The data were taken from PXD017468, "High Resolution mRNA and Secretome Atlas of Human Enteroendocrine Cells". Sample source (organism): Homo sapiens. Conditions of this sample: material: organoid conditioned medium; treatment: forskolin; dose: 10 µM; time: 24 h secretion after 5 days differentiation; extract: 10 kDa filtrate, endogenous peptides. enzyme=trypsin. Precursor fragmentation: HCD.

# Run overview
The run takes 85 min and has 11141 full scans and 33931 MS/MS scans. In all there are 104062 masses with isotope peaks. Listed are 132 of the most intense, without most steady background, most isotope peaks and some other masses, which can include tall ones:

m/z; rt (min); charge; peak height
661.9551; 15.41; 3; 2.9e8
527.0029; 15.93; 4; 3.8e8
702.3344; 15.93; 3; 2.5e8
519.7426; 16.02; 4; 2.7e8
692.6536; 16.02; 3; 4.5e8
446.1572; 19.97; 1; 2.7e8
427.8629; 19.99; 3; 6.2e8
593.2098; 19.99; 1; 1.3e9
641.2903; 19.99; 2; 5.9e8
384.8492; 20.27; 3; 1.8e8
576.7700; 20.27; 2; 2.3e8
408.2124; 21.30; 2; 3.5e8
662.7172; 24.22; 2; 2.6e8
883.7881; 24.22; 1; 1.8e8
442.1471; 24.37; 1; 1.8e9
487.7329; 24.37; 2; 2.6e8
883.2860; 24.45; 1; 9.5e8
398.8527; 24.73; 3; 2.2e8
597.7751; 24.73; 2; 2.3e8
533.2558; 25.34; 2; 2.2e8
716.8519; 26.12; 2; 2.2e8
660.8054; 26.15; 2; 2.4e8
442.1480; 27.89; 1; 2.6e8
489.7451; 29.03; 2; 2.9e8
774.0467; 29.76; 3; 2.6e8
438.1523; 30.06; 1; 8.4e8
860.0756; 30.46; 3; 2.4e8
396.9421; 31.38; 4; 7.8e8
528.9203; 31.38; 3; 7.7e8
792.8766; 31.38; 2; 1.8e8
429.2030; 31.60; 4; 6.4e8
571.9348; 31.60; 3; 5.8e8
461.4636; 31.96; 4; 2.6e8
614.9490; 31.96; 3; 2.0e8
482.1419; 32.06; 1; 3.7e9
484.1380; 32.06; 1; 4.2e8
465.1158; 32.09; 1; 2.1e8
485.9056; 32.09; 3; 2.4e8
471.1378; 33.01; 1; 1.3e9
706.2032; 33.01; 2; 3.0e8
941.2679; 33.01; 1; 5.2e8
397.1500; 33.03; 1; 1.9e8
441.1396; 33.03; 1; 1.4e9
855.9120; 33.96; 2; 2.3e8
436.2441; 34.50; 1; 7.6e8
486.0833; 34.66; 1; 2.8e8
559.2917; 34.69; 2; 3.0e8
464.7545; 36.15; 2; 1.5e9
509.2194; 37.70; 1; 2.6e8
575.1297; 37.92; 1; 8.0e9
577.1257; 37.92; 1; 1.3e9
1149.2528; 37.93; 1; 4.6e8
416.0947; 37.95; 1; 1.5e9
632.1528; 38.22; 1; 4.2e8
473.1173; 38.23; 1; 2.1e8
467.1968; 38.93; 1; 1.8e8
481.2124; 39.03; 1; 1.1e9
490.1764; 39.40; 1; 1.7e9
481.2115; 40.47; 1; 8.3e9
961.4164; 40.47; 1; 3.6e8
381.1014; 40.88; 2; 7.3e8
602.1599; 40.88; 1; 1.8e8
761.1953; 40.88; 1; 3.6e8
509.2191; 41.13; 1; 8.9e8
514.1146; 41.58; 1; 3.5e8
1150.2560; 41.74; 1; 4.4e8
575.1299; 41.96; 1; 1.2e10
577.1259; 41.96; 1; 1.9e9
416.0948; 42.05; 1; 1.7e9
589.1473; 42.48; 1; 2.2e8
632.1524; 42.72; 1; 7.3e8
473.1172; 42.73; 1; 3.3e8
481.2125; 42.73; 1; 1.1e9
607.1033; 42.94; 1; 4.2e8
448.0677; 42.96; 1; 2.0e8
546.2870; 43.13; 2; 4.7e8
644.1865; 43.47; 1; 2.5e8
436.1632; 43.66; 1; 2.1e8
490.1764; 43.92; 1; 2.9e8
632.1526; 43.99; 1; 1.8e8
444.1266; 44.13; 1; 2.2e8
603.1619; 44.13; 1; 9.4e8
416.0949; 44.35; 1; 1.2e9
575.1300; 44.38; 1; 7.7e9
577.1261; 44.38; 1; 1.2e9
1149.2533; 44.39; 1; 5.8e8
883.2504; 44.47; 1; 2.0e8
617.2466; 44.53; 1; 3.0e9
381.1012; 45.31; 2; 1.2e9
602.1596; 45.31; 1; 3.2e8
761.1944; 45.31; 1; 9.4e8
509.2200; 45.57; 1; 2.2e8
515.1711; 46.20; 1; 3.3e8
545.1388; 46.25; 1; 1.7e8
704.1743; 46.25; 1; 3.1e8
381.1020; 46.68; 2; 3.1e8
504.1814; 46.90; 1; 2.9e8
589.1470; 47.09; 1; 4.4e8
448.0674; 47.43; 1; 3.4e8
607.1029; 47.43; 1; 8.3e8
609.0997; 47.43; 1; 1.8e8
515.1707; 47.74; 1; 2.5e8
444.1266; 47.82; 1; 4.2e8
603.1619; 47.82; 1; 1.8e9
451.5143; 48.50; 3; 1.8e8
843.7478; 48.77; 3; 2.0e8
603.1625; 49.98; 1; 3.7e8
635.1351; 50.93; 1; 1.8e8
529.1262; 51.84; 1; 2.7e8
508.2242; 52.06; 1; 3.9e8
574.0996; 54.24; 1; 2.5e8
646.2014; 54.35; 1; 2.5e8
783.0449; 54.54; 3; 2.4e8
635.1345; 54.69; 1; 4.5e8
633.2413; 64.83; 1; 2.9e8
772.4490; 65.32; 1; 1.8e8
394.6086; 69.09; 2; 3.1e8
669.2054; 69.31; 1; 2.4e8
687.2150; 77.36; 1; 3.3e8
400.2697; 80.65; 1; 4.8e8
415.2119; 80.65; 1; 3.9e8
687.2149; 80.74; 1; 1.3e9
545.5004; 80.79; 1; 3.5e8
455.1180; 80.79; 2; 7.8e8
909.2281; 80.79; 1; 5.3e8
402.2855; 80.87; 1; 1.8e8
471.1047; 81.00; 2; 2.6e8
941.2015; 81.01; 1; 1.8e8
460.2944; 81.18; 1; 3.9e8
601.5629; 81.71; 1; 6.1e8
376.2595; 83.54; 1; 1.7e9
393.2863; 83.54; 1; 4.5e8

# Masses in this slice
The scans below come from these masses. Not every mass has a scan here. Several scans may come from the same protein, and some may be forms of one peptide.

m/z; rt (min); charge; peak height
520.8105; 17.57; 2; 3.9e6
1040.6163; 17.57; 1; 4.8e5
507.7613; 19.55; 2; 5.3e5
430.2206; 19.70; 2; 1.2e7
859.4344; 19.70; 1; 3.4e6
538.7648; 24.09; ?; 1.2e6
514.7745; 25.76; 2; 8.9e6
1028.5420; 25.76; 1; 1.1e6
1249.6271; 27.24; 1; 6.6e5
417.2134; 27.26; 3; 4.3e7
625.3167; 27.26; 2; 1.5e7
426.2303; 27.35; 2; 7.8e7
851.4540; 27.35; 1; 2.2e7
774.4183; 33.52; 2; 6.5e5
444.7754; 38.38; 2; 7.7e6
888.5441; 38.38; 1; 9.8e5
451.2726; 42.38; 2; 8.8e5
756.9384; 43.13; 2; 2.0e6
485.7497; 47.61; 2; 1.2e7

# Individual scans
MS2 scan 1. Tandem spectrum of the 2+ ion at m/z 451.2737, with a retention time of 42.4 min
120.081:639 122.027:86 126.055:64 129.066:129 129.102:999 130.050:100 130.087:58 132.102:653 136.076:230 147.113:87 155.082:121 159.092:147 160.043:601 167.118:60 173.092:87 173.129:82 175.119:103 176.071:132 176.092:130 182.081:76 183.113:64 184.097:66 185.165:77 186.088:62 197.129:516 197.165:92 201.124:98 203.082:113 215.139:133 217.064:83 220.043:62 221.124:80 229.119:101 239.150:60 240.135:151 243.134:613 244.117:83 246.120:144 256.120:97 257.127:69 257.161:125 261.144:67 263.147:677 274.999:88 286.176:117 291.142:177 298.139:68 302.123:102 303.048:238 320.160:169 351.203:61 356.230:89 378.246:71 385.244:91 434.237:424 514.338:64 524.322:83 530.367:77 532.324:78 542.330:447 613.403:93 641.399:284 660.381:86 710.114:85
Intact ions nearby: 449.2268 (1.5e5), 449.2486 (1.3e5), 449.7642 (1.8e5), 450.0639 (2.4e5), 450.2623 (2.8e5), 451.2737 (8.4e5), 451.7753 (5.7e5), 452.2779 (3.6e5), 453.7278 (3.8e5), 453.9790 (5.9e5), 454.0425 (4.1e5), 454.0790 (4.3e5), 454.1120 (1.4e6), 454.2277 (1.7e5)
ID: KQTALVEL
Assignment confidence: near certain
Source protein: Albumin (ALB, P02769, Bos taurus), a common contaminant
Peak labels:
120.081 639 n/a
122.027 86 n/a
126.055 64 n/a
129.066 129 n/a
129.102 999 n/a
130.050 100 n/a
130.087 58 n/a
132.102 653 y1
136.076 230 n/a
147.113 87 n/a
155.082 121 n/a
159.092 147 n/a
160.043 601 n/a
167.118 60 n/a
173.092 87 n/a
173.129 82 n/a
175.119 103 n/a
176.071 132 n/a
176.092 130 n/a
182.081 76 n/a
183.113 64 n/a
184.097 66 n/a
185.165 77 n/a
186.088 62 n/a
197.129 516 n/a
197.165 92 n/a
201.124 98 n/a
203.082 113 n/a
215.139 133 n/a
217.064 83 n/a
220.043 62 n/a
221.124 80 n/a
229.119 101 n/a
239.150 60 b2-H2O
240.135 151 b2-NH3
243.134 613 y2-H2O
244.117 83 n/a
246.120 144 n/a
256.120 97 n/a
257.127 69 n/a
257.161 125 b2
261.144 67 y2
263.147 677 n/a
274.999 88 n/a
286.176 117 internal-TAL
291.142 177 n/a
298.139 68 n/a
302.123 102 n/a
303.048 238 n/a
320.160 169 n/a
351.203 61 n/a
356.230 89 n/a
378.246 71 n/a
385.244 91 internal-TALV
434.237 424 n/a
514.338 64 a5
524.322 83 b5-H2O
530.367 77 n/a
532.324 78 n/a
542.330 447 b5
613.403 93 a6
641.399 284 b6
660.381 86 n/a
710.114 85 n/a

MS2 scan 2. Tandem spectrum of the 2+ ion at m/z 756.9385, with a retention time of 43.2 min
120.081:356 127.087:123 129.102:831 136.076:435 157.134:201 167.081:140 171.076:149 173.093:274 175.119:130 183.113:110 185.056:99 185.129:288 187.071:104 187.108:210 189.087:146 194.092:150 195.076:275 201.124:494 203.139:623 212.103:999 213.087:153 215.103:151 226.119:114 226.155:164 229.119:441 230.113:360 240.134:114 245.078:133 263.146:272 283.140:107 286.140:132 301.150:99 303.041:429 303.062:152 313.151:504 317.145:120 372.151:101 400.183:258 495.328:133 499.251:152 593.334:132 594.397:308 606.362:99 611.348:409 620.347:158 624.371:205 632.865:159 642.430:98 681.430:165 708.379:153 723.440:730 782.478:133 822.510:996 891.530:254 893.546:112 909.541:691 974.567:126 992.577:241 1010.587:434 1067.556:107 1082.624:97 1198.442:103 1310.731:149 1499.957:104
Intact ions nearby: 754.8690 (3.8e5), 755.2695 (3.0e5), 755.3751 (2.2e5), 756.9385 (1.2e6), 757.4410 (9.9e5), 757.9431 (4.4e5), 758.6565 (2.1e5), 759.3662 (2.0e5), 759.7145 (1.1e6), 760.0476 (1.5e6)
ID: VEGPKLVVSTQTALA
Assignment confidence: near certain
Source protein: Albumin (ALB, P02769, Bos taurus), a common contaminant
Peak labels:
120.081 356 n/a
127.087 123 n/a
129.102 831 n/a
136.076 435 n/a
157.134 201 n/a
167.081 140 n/a
171.076 149 n/a
173.093 274 n/a
175.119 130 n/a
183.113 110 n/a
185.056 99 n/a
185.129 288 y2-H2O
187.071 104 n/a
187.108 210 n/a
189.087 146 n/a
194.092 150 n/a
195.076 275 n/a
201.124 494 a2
203.139 623 y2
212.103 999 n/a
213.087 153 n/a
215.103 151 n/a
226.119 114 n/a
226.155 164 n/a
229.119 441 b2
230.113 360 n/a
240.134 114 n/a
245.078 133 n/a
263.146 272 n/a
283.140 107 internal-QTA-H2O
286.140 132 b3
301.150 99 internal-QTA
303.041 429 n/a
303.062 152 n/a
313.151 504 n/a
317.145 120 internal-STQ
372.151 101 n/a
400.183 258 n/a
495.328 133 n/a
499.251 152 n/a
593.334 132 n/a
594.397 308 n/a
606.362 99 b6-H2O
611.348 409 b12-H2O²⁺
620.347 158 b12²⁺
624.371 205 b6
632.865 159 n/a
642.430 98 n/a
681.430 165 n/a
708.379 153 n/a
723.440 730 b7
782.478 133 n/a
822.510 996 b8
891.530 254 b9-H2O
893.546 112 n/a
909.541 691 b9
974.567 126 n/a
992.577 241 b10-H2O
1010.587 434 b10
1067.556 107 n/a
1082.624 97 n/a
1198.442 103 n/a
1310.731 149 b13
1499.957 104 n/a

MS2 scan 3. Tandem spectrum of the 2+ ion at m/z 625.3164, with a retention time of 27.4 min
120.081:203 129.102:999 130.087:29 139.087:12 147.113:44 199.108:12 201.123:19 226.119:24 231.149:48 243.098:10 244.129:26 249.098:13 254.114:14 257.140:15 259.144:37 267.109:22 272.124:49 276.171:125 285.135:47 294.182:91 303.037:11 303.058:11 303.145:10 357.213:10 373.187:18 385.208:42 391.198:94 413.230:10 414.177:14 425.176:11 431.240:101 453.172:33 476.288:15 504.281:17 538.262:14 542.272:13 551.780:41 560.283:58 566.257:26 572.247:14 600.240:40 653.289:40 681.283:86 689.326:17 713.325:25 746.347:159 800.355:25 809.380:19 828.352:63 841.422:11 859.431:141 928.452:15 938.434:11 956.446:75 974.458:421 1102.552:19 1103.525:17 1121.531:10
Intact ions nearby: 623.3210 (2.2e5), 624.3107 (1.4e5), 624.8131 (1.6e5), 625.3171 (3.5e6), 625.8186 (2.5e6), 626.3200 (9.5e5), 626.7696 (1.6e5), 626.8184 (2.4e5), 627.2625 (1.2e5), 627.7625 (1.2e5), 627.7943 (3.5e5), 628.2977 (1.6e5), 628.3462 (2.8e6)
ID: FKDLGEEHFK
Assignment confidence: near certain
Source protein: Albumin (ALB, P02769, Bos taurus), a common contaminant
Peak labels:
120.081 203 imm. F
129.102 999 y1-H2O
130.087 29 y1-NH3
139.087 12 n/a
147.113 44 y1
199.108 12 n/a
201.123 19 n/a
226.119 24 n/a
231.149 48 n/a
243.098 10 n/a
244.129 26 internal-KD
249.098 13 internal-EH-H2O
254.114 14 n/a
257.140 15 internal-HF-CO
259.144 37 b2-NH3
267.109 22 internal-EH
272.124 49 n/a
276.171 125 b2
285.135 47 internal-HF
294.182 91 y2
303.037 11 n/a
303.058 11 n/a
303.145 10 n/a
357.213 10 internal-KDL
373.187 18 b3-H2O
385.208 42 n/a
391.198 94 b3
413.230 10 y3-H2O
414.177 14 internal-EHF
425.176 11 n/a
431.240 101 y3
453.172 33 internal-GEEH
476.288 15 a4
504.281 17 b4
538.262 14 n/a
542.272 13 y4-H2O
551.780 41 y9²⁺
560.283 58 y4
566.257 26 n/a
572.247 14 n/a
600.240 40 n/a
653.289 40 n/a
681.283 86 n/a
689.326 17 y5
713.325 25 n/a
746.347 159 y6
800.355 25 n/a
809.380 19 n/a
828.352 63 n/a
841.422 11 y7-H2O
859.431 141 y7
928.452 15 a8
938.434 11 b8-H2O
956.446 75 b8
974.458 421 y8
1102.552 19 y9
1103.525 17 b9
1121.531 10 n/a

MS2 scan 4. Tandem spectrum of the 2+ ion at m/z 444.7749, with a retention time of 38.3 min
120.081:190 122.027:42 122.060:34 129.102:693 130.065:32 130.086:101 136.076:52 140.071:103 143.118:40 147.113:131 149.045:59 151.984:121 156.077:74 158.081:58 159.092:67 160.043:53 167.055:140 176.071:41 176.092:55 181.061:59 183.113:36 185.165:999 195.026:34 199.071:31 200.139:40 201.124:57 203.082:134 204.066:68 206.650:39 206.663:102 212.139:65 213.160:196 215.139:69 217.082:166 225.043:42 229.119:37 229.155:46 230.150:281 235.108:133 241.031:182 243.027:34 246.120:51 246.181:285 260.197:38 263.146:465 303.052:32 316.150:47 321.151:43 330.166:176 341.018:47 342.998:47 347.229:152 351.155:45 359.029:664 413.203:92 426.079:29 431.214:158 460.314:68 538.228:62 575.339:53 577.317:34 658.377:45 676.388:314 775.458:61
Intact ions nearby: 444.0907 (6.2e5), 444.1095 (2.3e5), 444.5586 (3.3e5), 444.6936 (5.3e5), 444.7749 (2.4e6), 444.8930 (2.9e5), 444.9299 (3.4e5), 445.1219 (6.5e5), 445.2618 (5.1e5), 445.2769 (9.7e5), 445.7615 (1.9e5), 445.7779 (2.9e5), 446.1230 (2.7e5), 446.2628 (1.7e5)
ID: LVTDLTKV
Assignment confidence: near certain
Source protein: Albumin (ALB, P02769, Bos taurus), a common contaminant
Peak labels:
120.081 190 n/a
122.027 42 n/a
122.060 34 n/a
129.102 693 n/a
130.065 32 n/a
130.086 101 n/a
136.076 52 n/a
140.071 103 n/a
143.118 40 n/a
147.113 131 n/a
149.045 59 n/a
151.984 121 n/a
156.077 74 n/a
158.081 58 n/a
159.092 67 n/a
160.043 53 n/a
167.055 140 n/a
176.071 41 n/a
176.092 55 n/a
181.061 59 n/a
183.113 36 n/a
185.165 999 a2
195.026 34 n/a
199.071 31 n/a
200.139 40 n/a
201.124 57 n/a
203.082 134 n/a
204.066 68 n/a
206.650 39 n/a
206.663 102 n/a
212.139 65 n/a
213.160 196 b2
215.139 69 n/a
217.082 166 n/a
225.043 42 n/a
229.119 37 n/a
229.155 46 y2-NH3
230.150 281 n/a
235.108 133 n/a
241.031 182 n/a
243.027 34 n/a
246.120 51 n/a
246.181 285 y2
260.197 38 n/a
263.146 465 n/a
303.052 32 n/a
316.150 47 internal-VTD
321.151 43 n/a
330.166 176 internal-TDL
341.018 47 n/a
342.998 47 n/a
347.229 152 y3
351.155 45 n/a
359.029 664 n/a
413.203 92 n/a
426.079 29 n/a
431.214 158 internal-TDLT
460.314 68 y4
538.228 62 n/a
575.339 53 y5
577.317 34 n/a
658.377 45 y6-H2O
676.388 314 y6
775.458 61 y7

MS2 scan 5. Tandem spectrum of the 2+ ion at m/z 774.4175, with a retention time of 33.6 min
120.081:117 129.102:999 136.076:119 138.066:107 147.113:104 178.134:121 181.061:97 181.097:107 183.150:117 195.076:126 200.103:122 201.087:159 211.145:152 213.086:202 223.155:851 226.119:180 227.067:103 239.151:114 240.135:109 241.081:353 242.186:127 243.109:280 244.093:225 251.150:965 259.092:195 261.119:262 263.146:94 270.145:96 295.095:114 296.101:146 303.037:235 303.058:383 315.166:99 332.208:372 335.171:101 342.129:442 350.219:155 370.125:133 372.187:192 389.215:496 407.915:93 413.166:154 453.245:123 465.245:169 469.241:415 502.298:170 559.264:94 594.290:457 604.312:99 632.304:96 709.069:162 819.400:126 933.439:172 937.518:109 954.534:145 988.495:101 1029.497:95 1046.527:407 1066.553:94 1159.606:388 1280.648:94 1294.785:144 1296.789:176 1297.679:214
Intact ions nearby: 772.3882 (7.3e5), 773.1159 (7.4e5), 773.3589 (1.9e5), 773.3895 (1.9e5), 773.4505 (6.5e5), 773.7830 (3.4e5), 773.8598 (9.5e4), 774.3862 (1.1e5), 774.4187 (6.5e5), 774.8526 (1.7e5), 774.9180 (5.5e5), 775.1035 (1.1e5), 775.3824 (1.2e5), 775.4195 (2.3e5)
ID: HLVDEPQNLIKQN
Assignment confidence: near certain
Source protein: Albumin (ALB, P02769, Bos taurus), a common contaminant
Peak labels:
120.081 117 n/a
129.102 999 n/a
136.076 119 n/a
138.066 107 n/a
147.113 104 n/a
178.134 121 n/a
181.061 97 n/a
181.097 107 n/a
183.150 117 n/a
195.076 126 n/a
200.103 122 n/a
201.087 159 n/a
211.145 152 n/a
213.086 202 n/a
223.155 851 a2
226.119 180 internal-PQ
227.067 103 n/a
239.151 114 n/a
240.135 109 n/a
241.081 353 n/a
242.186 127 internal-IK
243.109 280 y2-H2O
244.093 225 y2-NH3
251.150 965 b2
259.092 195 n/a
261.119 262 y2
263.146 94 n/a
270.145 96 n/a
295.095 114 n/a
296.101 146 n/a
303.037 235 n/a
303.058 383 n/a
315.166 99 n/a
332.208 372 b3-H2O
335.171 101 n/a
342.129 442 internal-DEP
350.219 155 b3
370.125 133 n/a
372.187 192 y3-NH3
389.215 496 y3
407.915 93 n/a
413.166 154 n/a
453.245 123 internal-PQNL
465.245 169 b4
469.241 415 n/a
502.298 170 y4
559.264 94 n/a
594.290 457 b5
604.312 99 n/a
632.304 96 n/a
709.069 162 n/a
819.400 126 b7
933.439 172 b8
937.518 109 y8-NH3
954.534 145 y8
988.495 101 n/a
1029.497 95 b9-NH3
1046.527 407 b9
1066.553 94 y9-NH3
1159.606 388 b10
1280.648 94 y11-NH3
1294.785 144 n/a
1296.789 176 n/a
1297.679 214 y11

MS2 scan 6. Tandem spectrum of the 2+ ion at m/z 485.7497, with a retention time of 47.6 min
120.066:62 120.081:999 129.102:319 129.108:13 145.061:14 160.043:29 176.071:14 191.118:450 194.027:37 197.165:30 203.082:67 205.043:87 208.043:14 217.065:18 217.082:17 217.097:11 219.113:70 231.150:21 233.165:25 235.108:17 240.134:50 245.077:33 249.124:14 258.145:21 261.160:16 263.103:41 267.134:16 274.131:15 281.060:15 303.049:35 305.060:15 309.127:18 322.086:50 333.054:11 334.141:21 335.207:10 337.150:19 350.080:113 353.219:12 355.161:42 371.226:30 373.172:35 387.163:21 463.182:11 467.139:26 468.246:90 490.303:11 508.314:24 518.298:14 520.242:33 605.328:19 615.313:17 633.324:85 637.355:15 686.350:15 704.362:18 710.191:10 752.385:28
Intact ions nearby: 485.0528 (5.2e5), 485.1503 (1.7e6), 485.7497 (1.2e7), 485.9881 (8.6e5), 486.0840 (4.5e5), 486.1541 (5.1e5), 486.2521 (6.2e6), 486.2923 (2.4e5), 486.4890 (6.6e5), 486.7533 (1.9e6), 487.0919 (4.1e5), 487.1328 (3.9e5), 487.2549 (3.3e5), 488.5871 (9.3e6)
ID: AFDEKLFT
Assignment confidence: toss-up
Source protein: Albumin (ALB, P02769, Bos taurus), a common contaminant, if the peptide is right
Peak labels:
120.066 62 y1
120.081 999 imm. F
129.102 319 n/a
129.108 13 n/a
145.061 14 n/a
160.043 29 n/a
176.071 14 n/a
191.118 450 a2
194.027 37 n/a
197.165 30 n/a
203.082 67 n/a
205.043 87 n/a
208.043 14 n/a
217.065 18 n/a
217.082 17 internal-DE-CO
217.097 11 n/a
219.113 70 b2
231.150 21 n/a
233.165 25 internal-LF-CO
235.108 17 internal-FD-CO
240.134 50 internal-EK-H2O
245.077 33 internal-DE
249.124 14 y2-H2O
258.145 21 internal-EK
261.160 16 internal-LF
263.103 41 internal-FD
267.134 16 y2
274.131 15 n/a
281.060 15 n/a
303.049 35 n/a
305.060 15 n/a
309.127 18 n/a
322.086 50 n/a
333.054 11 n/a
334.141 21 b3
335.207 10 n/a
337.150 19 n/a
350.080 113 n/a
353.219 12 n/a
355.161 42 internal-DEK-H2O
371.226 30 n/a
373.172 35 internal-DEK
387.163 21 n/a
463.182 11 b4
467.139 26 n/a
468.246 90 n/a
490.303 11 y4-H2O
508.314 24 y4
518.298 14 internal-EKLF
520.242 33 internal-FDEK
605.328 19 n/a
615.313 17 n/a
633.324 85 n/a
637.355 15 y5
686.350 15 b6-H2O
704.362 18 b6
710.191 10 n/a
752.385 28 y6

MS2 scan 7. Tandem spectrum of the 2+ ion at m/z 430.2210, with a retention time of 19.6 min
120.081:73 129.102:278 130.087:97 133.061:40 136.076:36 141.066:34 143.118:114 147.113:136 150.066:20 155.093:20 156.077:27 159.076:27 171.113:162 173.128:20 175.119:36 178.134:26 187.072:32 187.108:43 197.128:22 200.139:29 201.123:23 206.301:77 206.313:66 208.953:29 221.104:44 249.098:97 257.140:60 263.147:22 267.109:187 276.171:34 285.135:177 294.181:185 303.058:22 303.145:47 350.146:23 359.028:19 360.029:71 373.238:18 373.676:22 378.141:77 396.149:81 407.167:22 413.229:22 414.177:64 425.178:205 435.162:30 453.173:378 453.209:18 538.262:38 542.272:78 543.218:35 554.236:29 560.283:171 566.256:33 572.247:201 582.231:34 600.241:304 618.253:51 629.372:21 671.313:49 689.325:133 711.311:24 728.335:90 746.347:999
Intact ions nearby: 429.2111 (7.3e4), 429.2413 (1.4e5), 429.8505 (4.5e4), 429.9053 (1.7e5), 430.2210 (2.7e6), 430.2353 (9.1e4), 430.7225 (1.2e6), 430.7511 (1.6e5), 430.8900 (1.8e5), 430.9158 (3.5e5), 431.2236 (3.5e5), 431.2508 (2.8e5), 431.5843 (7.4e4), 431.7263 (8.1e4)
Relative to scan 3, the neutral mass is about 390.19 Da lighter. Shared peaks include that scan's y1, y2, y4, y5 and y6. Moved by the same mass: that scan's b8 to 566.256 (b5 here).
ID: LGEEHFK
Assignment confidence: near certain
Source protein: Albumin (ALB, P02769, Bos taurus), a common contaminant
Peak labels:
120.081 73 imm. F
129.102 278 y1-H2O
130.087 97 y1-NH3
133.061 40 n/a
136.076 36 n/a
141.066 34 n/a
143.118 114 a2
147.113 136 y1
150.066 20 n/a
155.093 20 n/a
156.077 27 n/a
159.076 27 internal-GE-CO
171.113 162 b2
173.128 20 n/a
175.119 36 n/a
178.134 26 n/a
187.072 32 internal-GE
187.108 43 n/a
197.128 22 n/a
200.139 29 n/a
201.123 23 n/a
206.301 77 n/a
206.313 66 n/a
208.953 29 n/a
221.104 44 n/a
249.098 97 internal-EH-H2O
257.140 60 internal-HF-CO
263.147 22 n/a
267.109 187 internal-EH
276.171 34 y2-H2O
285.135 177 internal-HF
294.181 185 y2
303.058 22 n/a
303.145 47 n/a
350.146 23 n/a
359.028 19 n/a
360.029 71 n/a
373.238 18 n/a
373.676 22 y6²⁺
378.141 77 internal-EEH-H2O
396.149 81 internal-EEH
407.167 22 n/a
413.229 22 y3-H2O
414.177 64 internal-EHF
425.178 205 n/a
435.162 30 n/a
453.173 378 internal-GEEH
453.209 18 n/a
538.262 38 a5
542.272 78 y4-H2O
543.218 35 internal-EEHF
554.236 29 n/a
560.283 171 y4
566.256 33 b5
572.247 201 n/a
582.231 34 n/a
600.241 304 n/a
618.253 51 n/a
629.372 21 n/a
671.313 49 y5-H2O
689.325 133 y5
711.311 24 n/a
728.335 90 y6-H2O
746.347 999 y6

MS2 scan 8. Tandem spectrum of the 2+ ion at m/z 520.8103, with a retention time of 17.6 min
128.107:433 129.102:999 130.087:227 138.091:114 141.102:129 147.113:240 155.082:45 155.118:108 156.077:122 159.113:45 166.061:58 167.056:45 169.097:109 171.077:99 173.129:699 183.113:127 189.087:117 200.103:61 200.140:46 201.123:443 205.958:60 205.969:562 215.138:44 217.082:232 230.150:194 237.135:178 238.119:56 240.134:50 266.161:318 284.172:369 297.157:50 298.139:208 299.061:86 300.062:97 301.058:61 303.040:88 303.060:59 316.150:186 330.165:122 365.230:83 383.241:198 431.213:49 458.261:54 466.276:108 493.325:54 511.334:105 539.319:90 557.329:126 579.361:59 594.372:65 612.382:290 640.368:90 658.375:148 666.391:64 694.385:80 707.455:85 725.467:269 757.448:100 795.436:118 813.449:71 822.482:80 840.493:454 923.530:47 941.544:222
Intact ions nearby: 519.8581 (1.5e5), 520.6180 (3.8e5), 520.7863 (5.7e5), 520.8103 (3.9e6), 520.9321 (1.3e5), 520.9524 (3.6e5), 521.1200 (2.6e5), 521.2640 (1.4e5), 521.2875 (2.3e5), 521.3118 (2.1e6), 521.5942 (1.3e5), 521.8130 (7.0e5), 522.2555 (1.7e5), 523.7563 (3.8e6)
ID: VTDLTKVHK
Assignment confidence: near certain
Source protein: Albumin (ALB, P02769, Bos taurus), a common contaminant
Peak labels:
128.107 433 n/a
129.102 999 y1-H2O
130.087 227 y1-NH3
138.091 114 n/a
141.102 129 n/a
147.113 240 y1
155.082 45 n/a
155.118 108 n/a
156.077 122 n/a
159.113 45 n/a
166.061 58 n/a
167.056 45 n/a
169.097 109 n/a
171.077 99 n/a
173.129 699 a2
183.113 127 b2-H2O
189.087 117 internal-TD-CO
200.103 61 n/a
200.140 46 n/a
201.123 443 b2
205.958 60 n/a
205.969 562 n/a
215.138 44 internal-LT
217.082 232 internal-TD
230.150 194 internal-TK
237.135 178 internal-VH
238.119 56 n/a
240.134 50 n/a
266.161 318 y2-H2O
284.172 369 y2
297.157 50 n/a
298.139 208 b3-H2O
299.061 86 n/a
300.062 97 n/a
301.058 61 n/a
303.040 88 n/a
303.060 59 n/a
316.150 186 b3
330.165 122 internal-TDL
365.230 83 y3-H2O
383.241 198 y3
431.213 49 internal-TDLT
458.261 54 internal-DLTK
466.276 108 internal-TKVH
493.325 54 y4-H2O
511.334 105 y4
539.319 90 n/a
557.329 126 n/a
579.361 59 n/a
594.372 65 y5-H2O
612.382 290 y5
640.368 90 b6-H2O
658.375 148 b6
666.391 64 n/a
694.385 80 n/a
707.455 85 y6-H2O
725.467 269 y6
757.448 100 b7
795.436 118 n/a
813.449 71 n/a
822.482 80 y7-H2O
840.493 454 y7
923.530 47 y8-H2O
941.544 222 y8

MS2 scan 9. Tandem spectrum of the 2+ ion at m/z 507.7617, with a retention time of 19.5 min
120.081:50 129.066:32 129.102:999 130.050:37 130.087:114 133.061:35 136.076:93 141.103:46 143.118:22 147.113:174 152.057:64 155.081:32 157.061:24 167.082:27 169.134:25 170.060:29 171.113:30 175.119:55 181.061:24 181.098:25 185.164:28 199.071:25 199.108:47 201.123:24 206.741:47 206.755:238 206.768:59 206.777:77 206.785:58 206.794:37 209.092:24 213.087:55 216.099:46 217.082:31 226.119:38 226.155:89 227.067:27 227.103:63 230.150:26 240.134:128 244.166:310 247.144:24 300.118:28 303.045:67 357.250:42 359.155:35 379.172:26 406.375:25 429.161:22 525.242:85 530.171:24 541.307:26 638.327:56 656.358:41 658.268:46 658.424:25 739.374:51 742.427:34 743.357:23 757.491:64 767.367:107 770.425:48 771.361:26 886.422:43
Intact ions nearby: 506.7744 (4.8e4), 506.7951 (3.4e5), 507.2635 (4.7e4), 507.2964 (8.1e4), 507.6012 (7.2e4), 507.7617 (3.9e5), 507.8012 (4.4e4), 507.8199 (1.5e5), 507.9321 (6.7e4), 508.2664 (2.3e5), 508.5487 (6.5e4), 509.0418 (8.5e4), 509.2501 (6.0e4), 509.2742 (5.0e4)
ID: KDDSPDLPK
Assignment confidence: near certain
Source protein: Albumin (ALB, P02769, Bos taurus), a common contaminant
Peak labels:
120.081 50 n/a
129.066 32 n/a
129.102 999 y1-H2O
130.050 37 n/a
130.087 114 y1-NH3
133.061 35 n/a
136.076 93 n/a
141.103 46 n/a
143.118 22 n/a
147.113 174 y1
152.057 64 n/a
155.081 32 n/a
157.061 24 n/a
167.082 27 n/a
169.134 25 n/a
170.060 29 n/a
171.113 30 n/a
175.119 55 n/a
181.061 24 n/a
181.098 25 n/a
185.164 28 n/a
199.071 25 n/a
199.108 47 n/a
201.123 24 n/a
206.741 47 n/a
206.755 238 n/a
206.768 59 n/a
206.777 77 n/a
206.785 58 n/a
206.794 37 n/a
209.092 24 n/a
213.087 55 n/a
216.099 46 n/a
217.082 31 n/a
226.119 38 b2-H2O
226.155 89 y2-H2O
227.067 27 n/a
227.103 63 b2-NH3
230.150 26 n/a
240.134 128 n/a
244.166 310 y2
247.144 24 n/a
300.118 28 internal-DSP
303.045 67 n/a
357.250 42 y3
359.155 35 b3
379.172 26 n/a
406.375 25 n/a
429.161 22 b4-NH3
525.242 85 n/a
530.171 24 n/a
541.307 26 n/a
638.327 56 n/a
656.358 41 y6
658.268 46 b6
658.424 25 n/a
739.374 51 n/a
742.427 34 n/a
743.357 23 n/a
757.491 64 n/a
767.367 107 n/a
770.425 48 n/a
771.361 26 n/a
886.422 43 y8

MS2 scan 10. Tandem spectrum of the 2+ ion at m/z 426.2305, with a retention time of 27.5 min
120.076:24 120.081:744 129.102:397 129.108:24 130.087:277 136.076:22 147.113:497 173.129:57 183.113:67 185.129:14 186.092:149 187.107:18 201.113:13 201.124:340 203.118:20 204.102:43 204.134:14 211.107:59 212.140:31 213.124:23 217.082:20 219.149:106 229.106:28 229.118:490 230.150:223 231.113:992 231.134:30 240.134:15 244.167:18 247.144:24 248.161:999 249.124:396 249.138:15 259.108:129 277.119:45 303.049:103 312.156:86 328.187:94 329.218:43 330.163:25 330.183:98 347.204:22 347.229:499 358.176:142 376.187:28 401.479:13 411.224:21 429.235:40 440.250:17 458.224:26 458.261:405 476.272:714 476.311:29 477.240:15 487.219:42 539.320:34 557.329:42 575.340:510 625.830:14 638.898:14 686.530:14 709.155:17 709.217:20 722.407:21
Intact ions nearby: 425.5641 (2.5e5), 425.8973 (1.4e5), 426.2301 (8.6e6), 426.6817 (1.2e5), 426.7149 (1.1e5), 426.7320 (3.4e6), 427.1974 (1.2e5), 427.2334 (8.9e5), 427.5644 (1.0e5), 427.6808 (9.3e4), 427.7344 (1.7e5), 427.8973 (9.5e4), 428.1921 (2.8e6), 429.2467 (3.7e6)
ID: EFVEVTK
Assignment confidence: near certain
Source protein: Albumin (ALB, P02769, Bos taurus), a common contaminant
Peak labels:
120.076 24 n/a
120.081 744 imm. F
129.102 397 y1-H2O
129.108 24 n/a
130.087 277 y1-NH3
136.076 22 n/a
147.113 497 y1
173.129 57 internal-VT-CO
183.113 67 internal-VT-H2O
185.129 14 n/a
186.092 149 n/a
187.107 18 n/a
201.113 13 n/a
201.124 340 internal-VT
203.118 20 n/a
204.102 43 n/a
204.134 14 n/a
211.107 59 internal-VE-H2O
212.140 31 n/a
213.124 23 n/a
217.082 20 n/a
219.149 106 internal-FV-CO
229.106 28 n/a
229.118 490 internal-VE
230.150 223 y2-H2O
231.113 992 n/a
231.134 30 y2-NH3
240.134 15 n/a
244.167 18 n/a
247.144 24 internal-FV
248.161 999 y2
249.124 396 a2
249.138 15 n/a
259.108 129 b2-H2O
277.119 45 b2
303.049 103 n/a
312.156 86 internal-EVT-H2O
328.187 94 internal-VEV
329.218 43 y3-H2O
330.163 25 internal-EVT
330.183 98 n/a
347.204 22 n/a
347.229 499 y3
358.176 142 b3-H2O
376.187 28 b3
401.479 13 n/a
411.224 21 n/a
429.235 40 internal-VEVT
440.250 17 n/a
458.224 26 n/a
458.261 405 y4-H2O
476.272 714 y4
476.311 29 n/a
477.240 15 n/a
487.219 42 b4-H2O
539.320 34 n/a
557.329 42 y5-H2O
575.340 510 y5
625.830 14 n/a
638.898 14 n/a
686.530 14 n/a
709.155 17 n/a
709.217 20 n/a
722.407 21 y6

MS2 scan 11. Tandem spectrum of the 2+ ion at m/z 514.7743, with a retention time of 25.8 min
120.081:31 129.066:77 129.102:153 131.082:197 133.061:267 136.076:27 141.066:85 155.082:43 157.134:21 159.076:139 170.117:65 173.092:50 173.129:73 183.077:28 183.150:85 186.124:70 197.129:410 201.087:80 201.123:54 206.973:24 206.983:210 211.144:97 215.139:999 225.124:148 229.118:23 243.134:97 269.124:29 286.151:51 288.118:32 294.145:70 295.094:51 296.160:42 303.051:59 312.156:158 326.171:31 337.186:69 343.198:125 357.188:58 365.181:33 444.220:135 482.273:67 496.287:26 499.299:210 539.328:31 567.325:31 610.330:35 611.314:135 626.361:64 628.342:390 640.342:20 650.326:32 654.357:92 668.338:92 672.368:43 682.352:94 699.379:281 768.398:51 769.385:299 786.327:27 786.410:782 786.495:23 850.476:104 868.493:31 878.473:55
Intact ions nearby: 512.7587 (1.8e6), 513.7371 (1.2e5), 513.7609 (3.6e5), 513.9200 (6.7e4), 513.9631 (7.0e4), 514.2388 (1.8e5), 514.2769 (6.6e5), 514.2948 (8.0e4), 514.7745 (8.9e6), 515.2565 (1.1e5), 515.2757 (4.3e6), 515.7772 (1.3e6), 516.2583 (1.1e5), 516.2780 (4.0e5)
ID: ELSAERPLN
Assignment confidence: near certain
Source protein: Secretogranin-3 (SCG3, Q8WXD2)
Peak labels:
120.081 31 n/a
129.066 77 n/a
129.102 153 n/a
131.082 197 internal-SA-CO
133.061 267 y1
136.076 27 n/a
141.066 85 internal-SA-H2O
155.082 43 n/a
157.134 21 n/a
159.076 139 internal-SA
170.117 65 n/a
173.092 50 internal-AE-CO
173.129 73 internal-LS-CO
183.077 28 internal-AE-H2O
183.150 85 internal-PL-CO
186.124 70 n/a
197.129 410 n/a
201.087 80 internal-AE
201.123 54 internal-LS
206.973 24 n/a
206.983 210 n/a
211.144 97 internal-PL
215.139 999 a2
225.124 148 b2-H2O
229.118 23 y2-NH3
243.134 97 b2
269.124 29 n/a
286.151 51 internal-ER
288.118 32 internal-SAE
294.145 70 n/a
295.094 51 n/a
296.160 42 n/a
303.051 59 n/a
312.156 158 b3-H2O
326.171 31 y3-NH3
337.186 69 n/a
343.198 125 y3
357.188 58 internal-AER
365.181 33 n/a
444.220 135 internal-SAER
482.273 67 y4-NH3
496.287 26 internal-ERPL
499.299 210 y4
539.328 31 n/a
567.325 31 n/a
610.330 35 y5-H2O
611.314 135 y5-NH3
626.361 64 n/a
628.342 390 y5
640.342 20 n/a
650.326 32 n/a
654.357 92 n/a
668.338 92 b6-H2O
672.368 43 n/a
682.352 94 y6-NH3
699.379 281 y6
768.398 51 y7-H2O
769.385 299 y7-NH3
786.327 27 n/a
786.410 782 y7
786.495 23 n/a
850.476 104 n/a
868.493 31 n/a
878.473 55 b8-H2O

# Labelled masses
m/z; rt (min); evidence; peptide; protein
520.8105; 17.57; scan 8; VTDLTKVHK; ALB of Bos taurus, a contaminant
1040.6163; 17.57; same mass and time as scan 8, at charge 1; VTDLTKVHK; ALB of Bos taurus, a contaminant
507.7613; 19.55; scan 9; KDDSPDLPK; ALB of Bos taurus, a contaminant
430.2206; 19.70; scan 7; LGEEHFK; ALB of Bos taurus, a contaminant
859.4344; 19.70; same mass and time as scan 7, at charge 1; LGEEHFK; ALB of Bos taurus, a contaminant
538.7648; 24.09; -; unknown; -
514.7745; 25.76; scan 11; ELSAERPLN; SCG3
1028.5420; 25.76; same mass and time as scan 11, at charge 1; ELSAERPLN; SCG3
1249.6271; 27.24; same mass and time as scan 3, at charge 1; FKDLGEEHFK; ALB of Bos taurus, a contaminant
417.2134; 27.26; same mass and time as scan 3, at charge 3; FKDLGEEHFK; ALB of Bos taurus, a contaminant
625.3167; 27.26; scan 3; FKDLGEEHFK; ALB of Bos taurus, a contaminant
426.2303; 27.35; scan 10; EFVEVTK; ALB of Bos taurus, a contaminant
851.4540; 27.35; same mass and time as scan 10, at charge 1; EFVEVTK; ALB of Bos taurus, a contaminant
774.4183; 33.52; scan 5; HLVDEPQNLIKQN; ALB of Bos taurus, a contaminant
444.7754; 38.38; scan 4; LVTDLTKV; ALB of Bos taurus, a contaminant
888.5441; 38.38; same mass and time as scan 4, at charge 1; LVTDLTKV; ALB of Bos taurus, a contaminant
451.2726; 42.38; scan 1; KQTALVEL; ALB of Bos taurus, a contaminant
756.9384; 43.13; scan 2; VEGPKLVVSTQTALA; ALB of Bos taurus, a contaminant
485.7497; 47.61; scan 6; AFDEKLFT (uncertain); ALB of Bos taurus, a contaminant, if the peptide is right

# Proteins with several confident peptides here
- Scans 1, 2, 3, 4, 5, 7, 8, 9 and 10: 9 peptides of Albumin (ALB, P02769, Bos taurus), a common contaminant. These scans cover residues 35-44, 130-138, 250-266, 402-414, 548-555 and 593-607 of its 607 residues. Scan 6 may belong here too.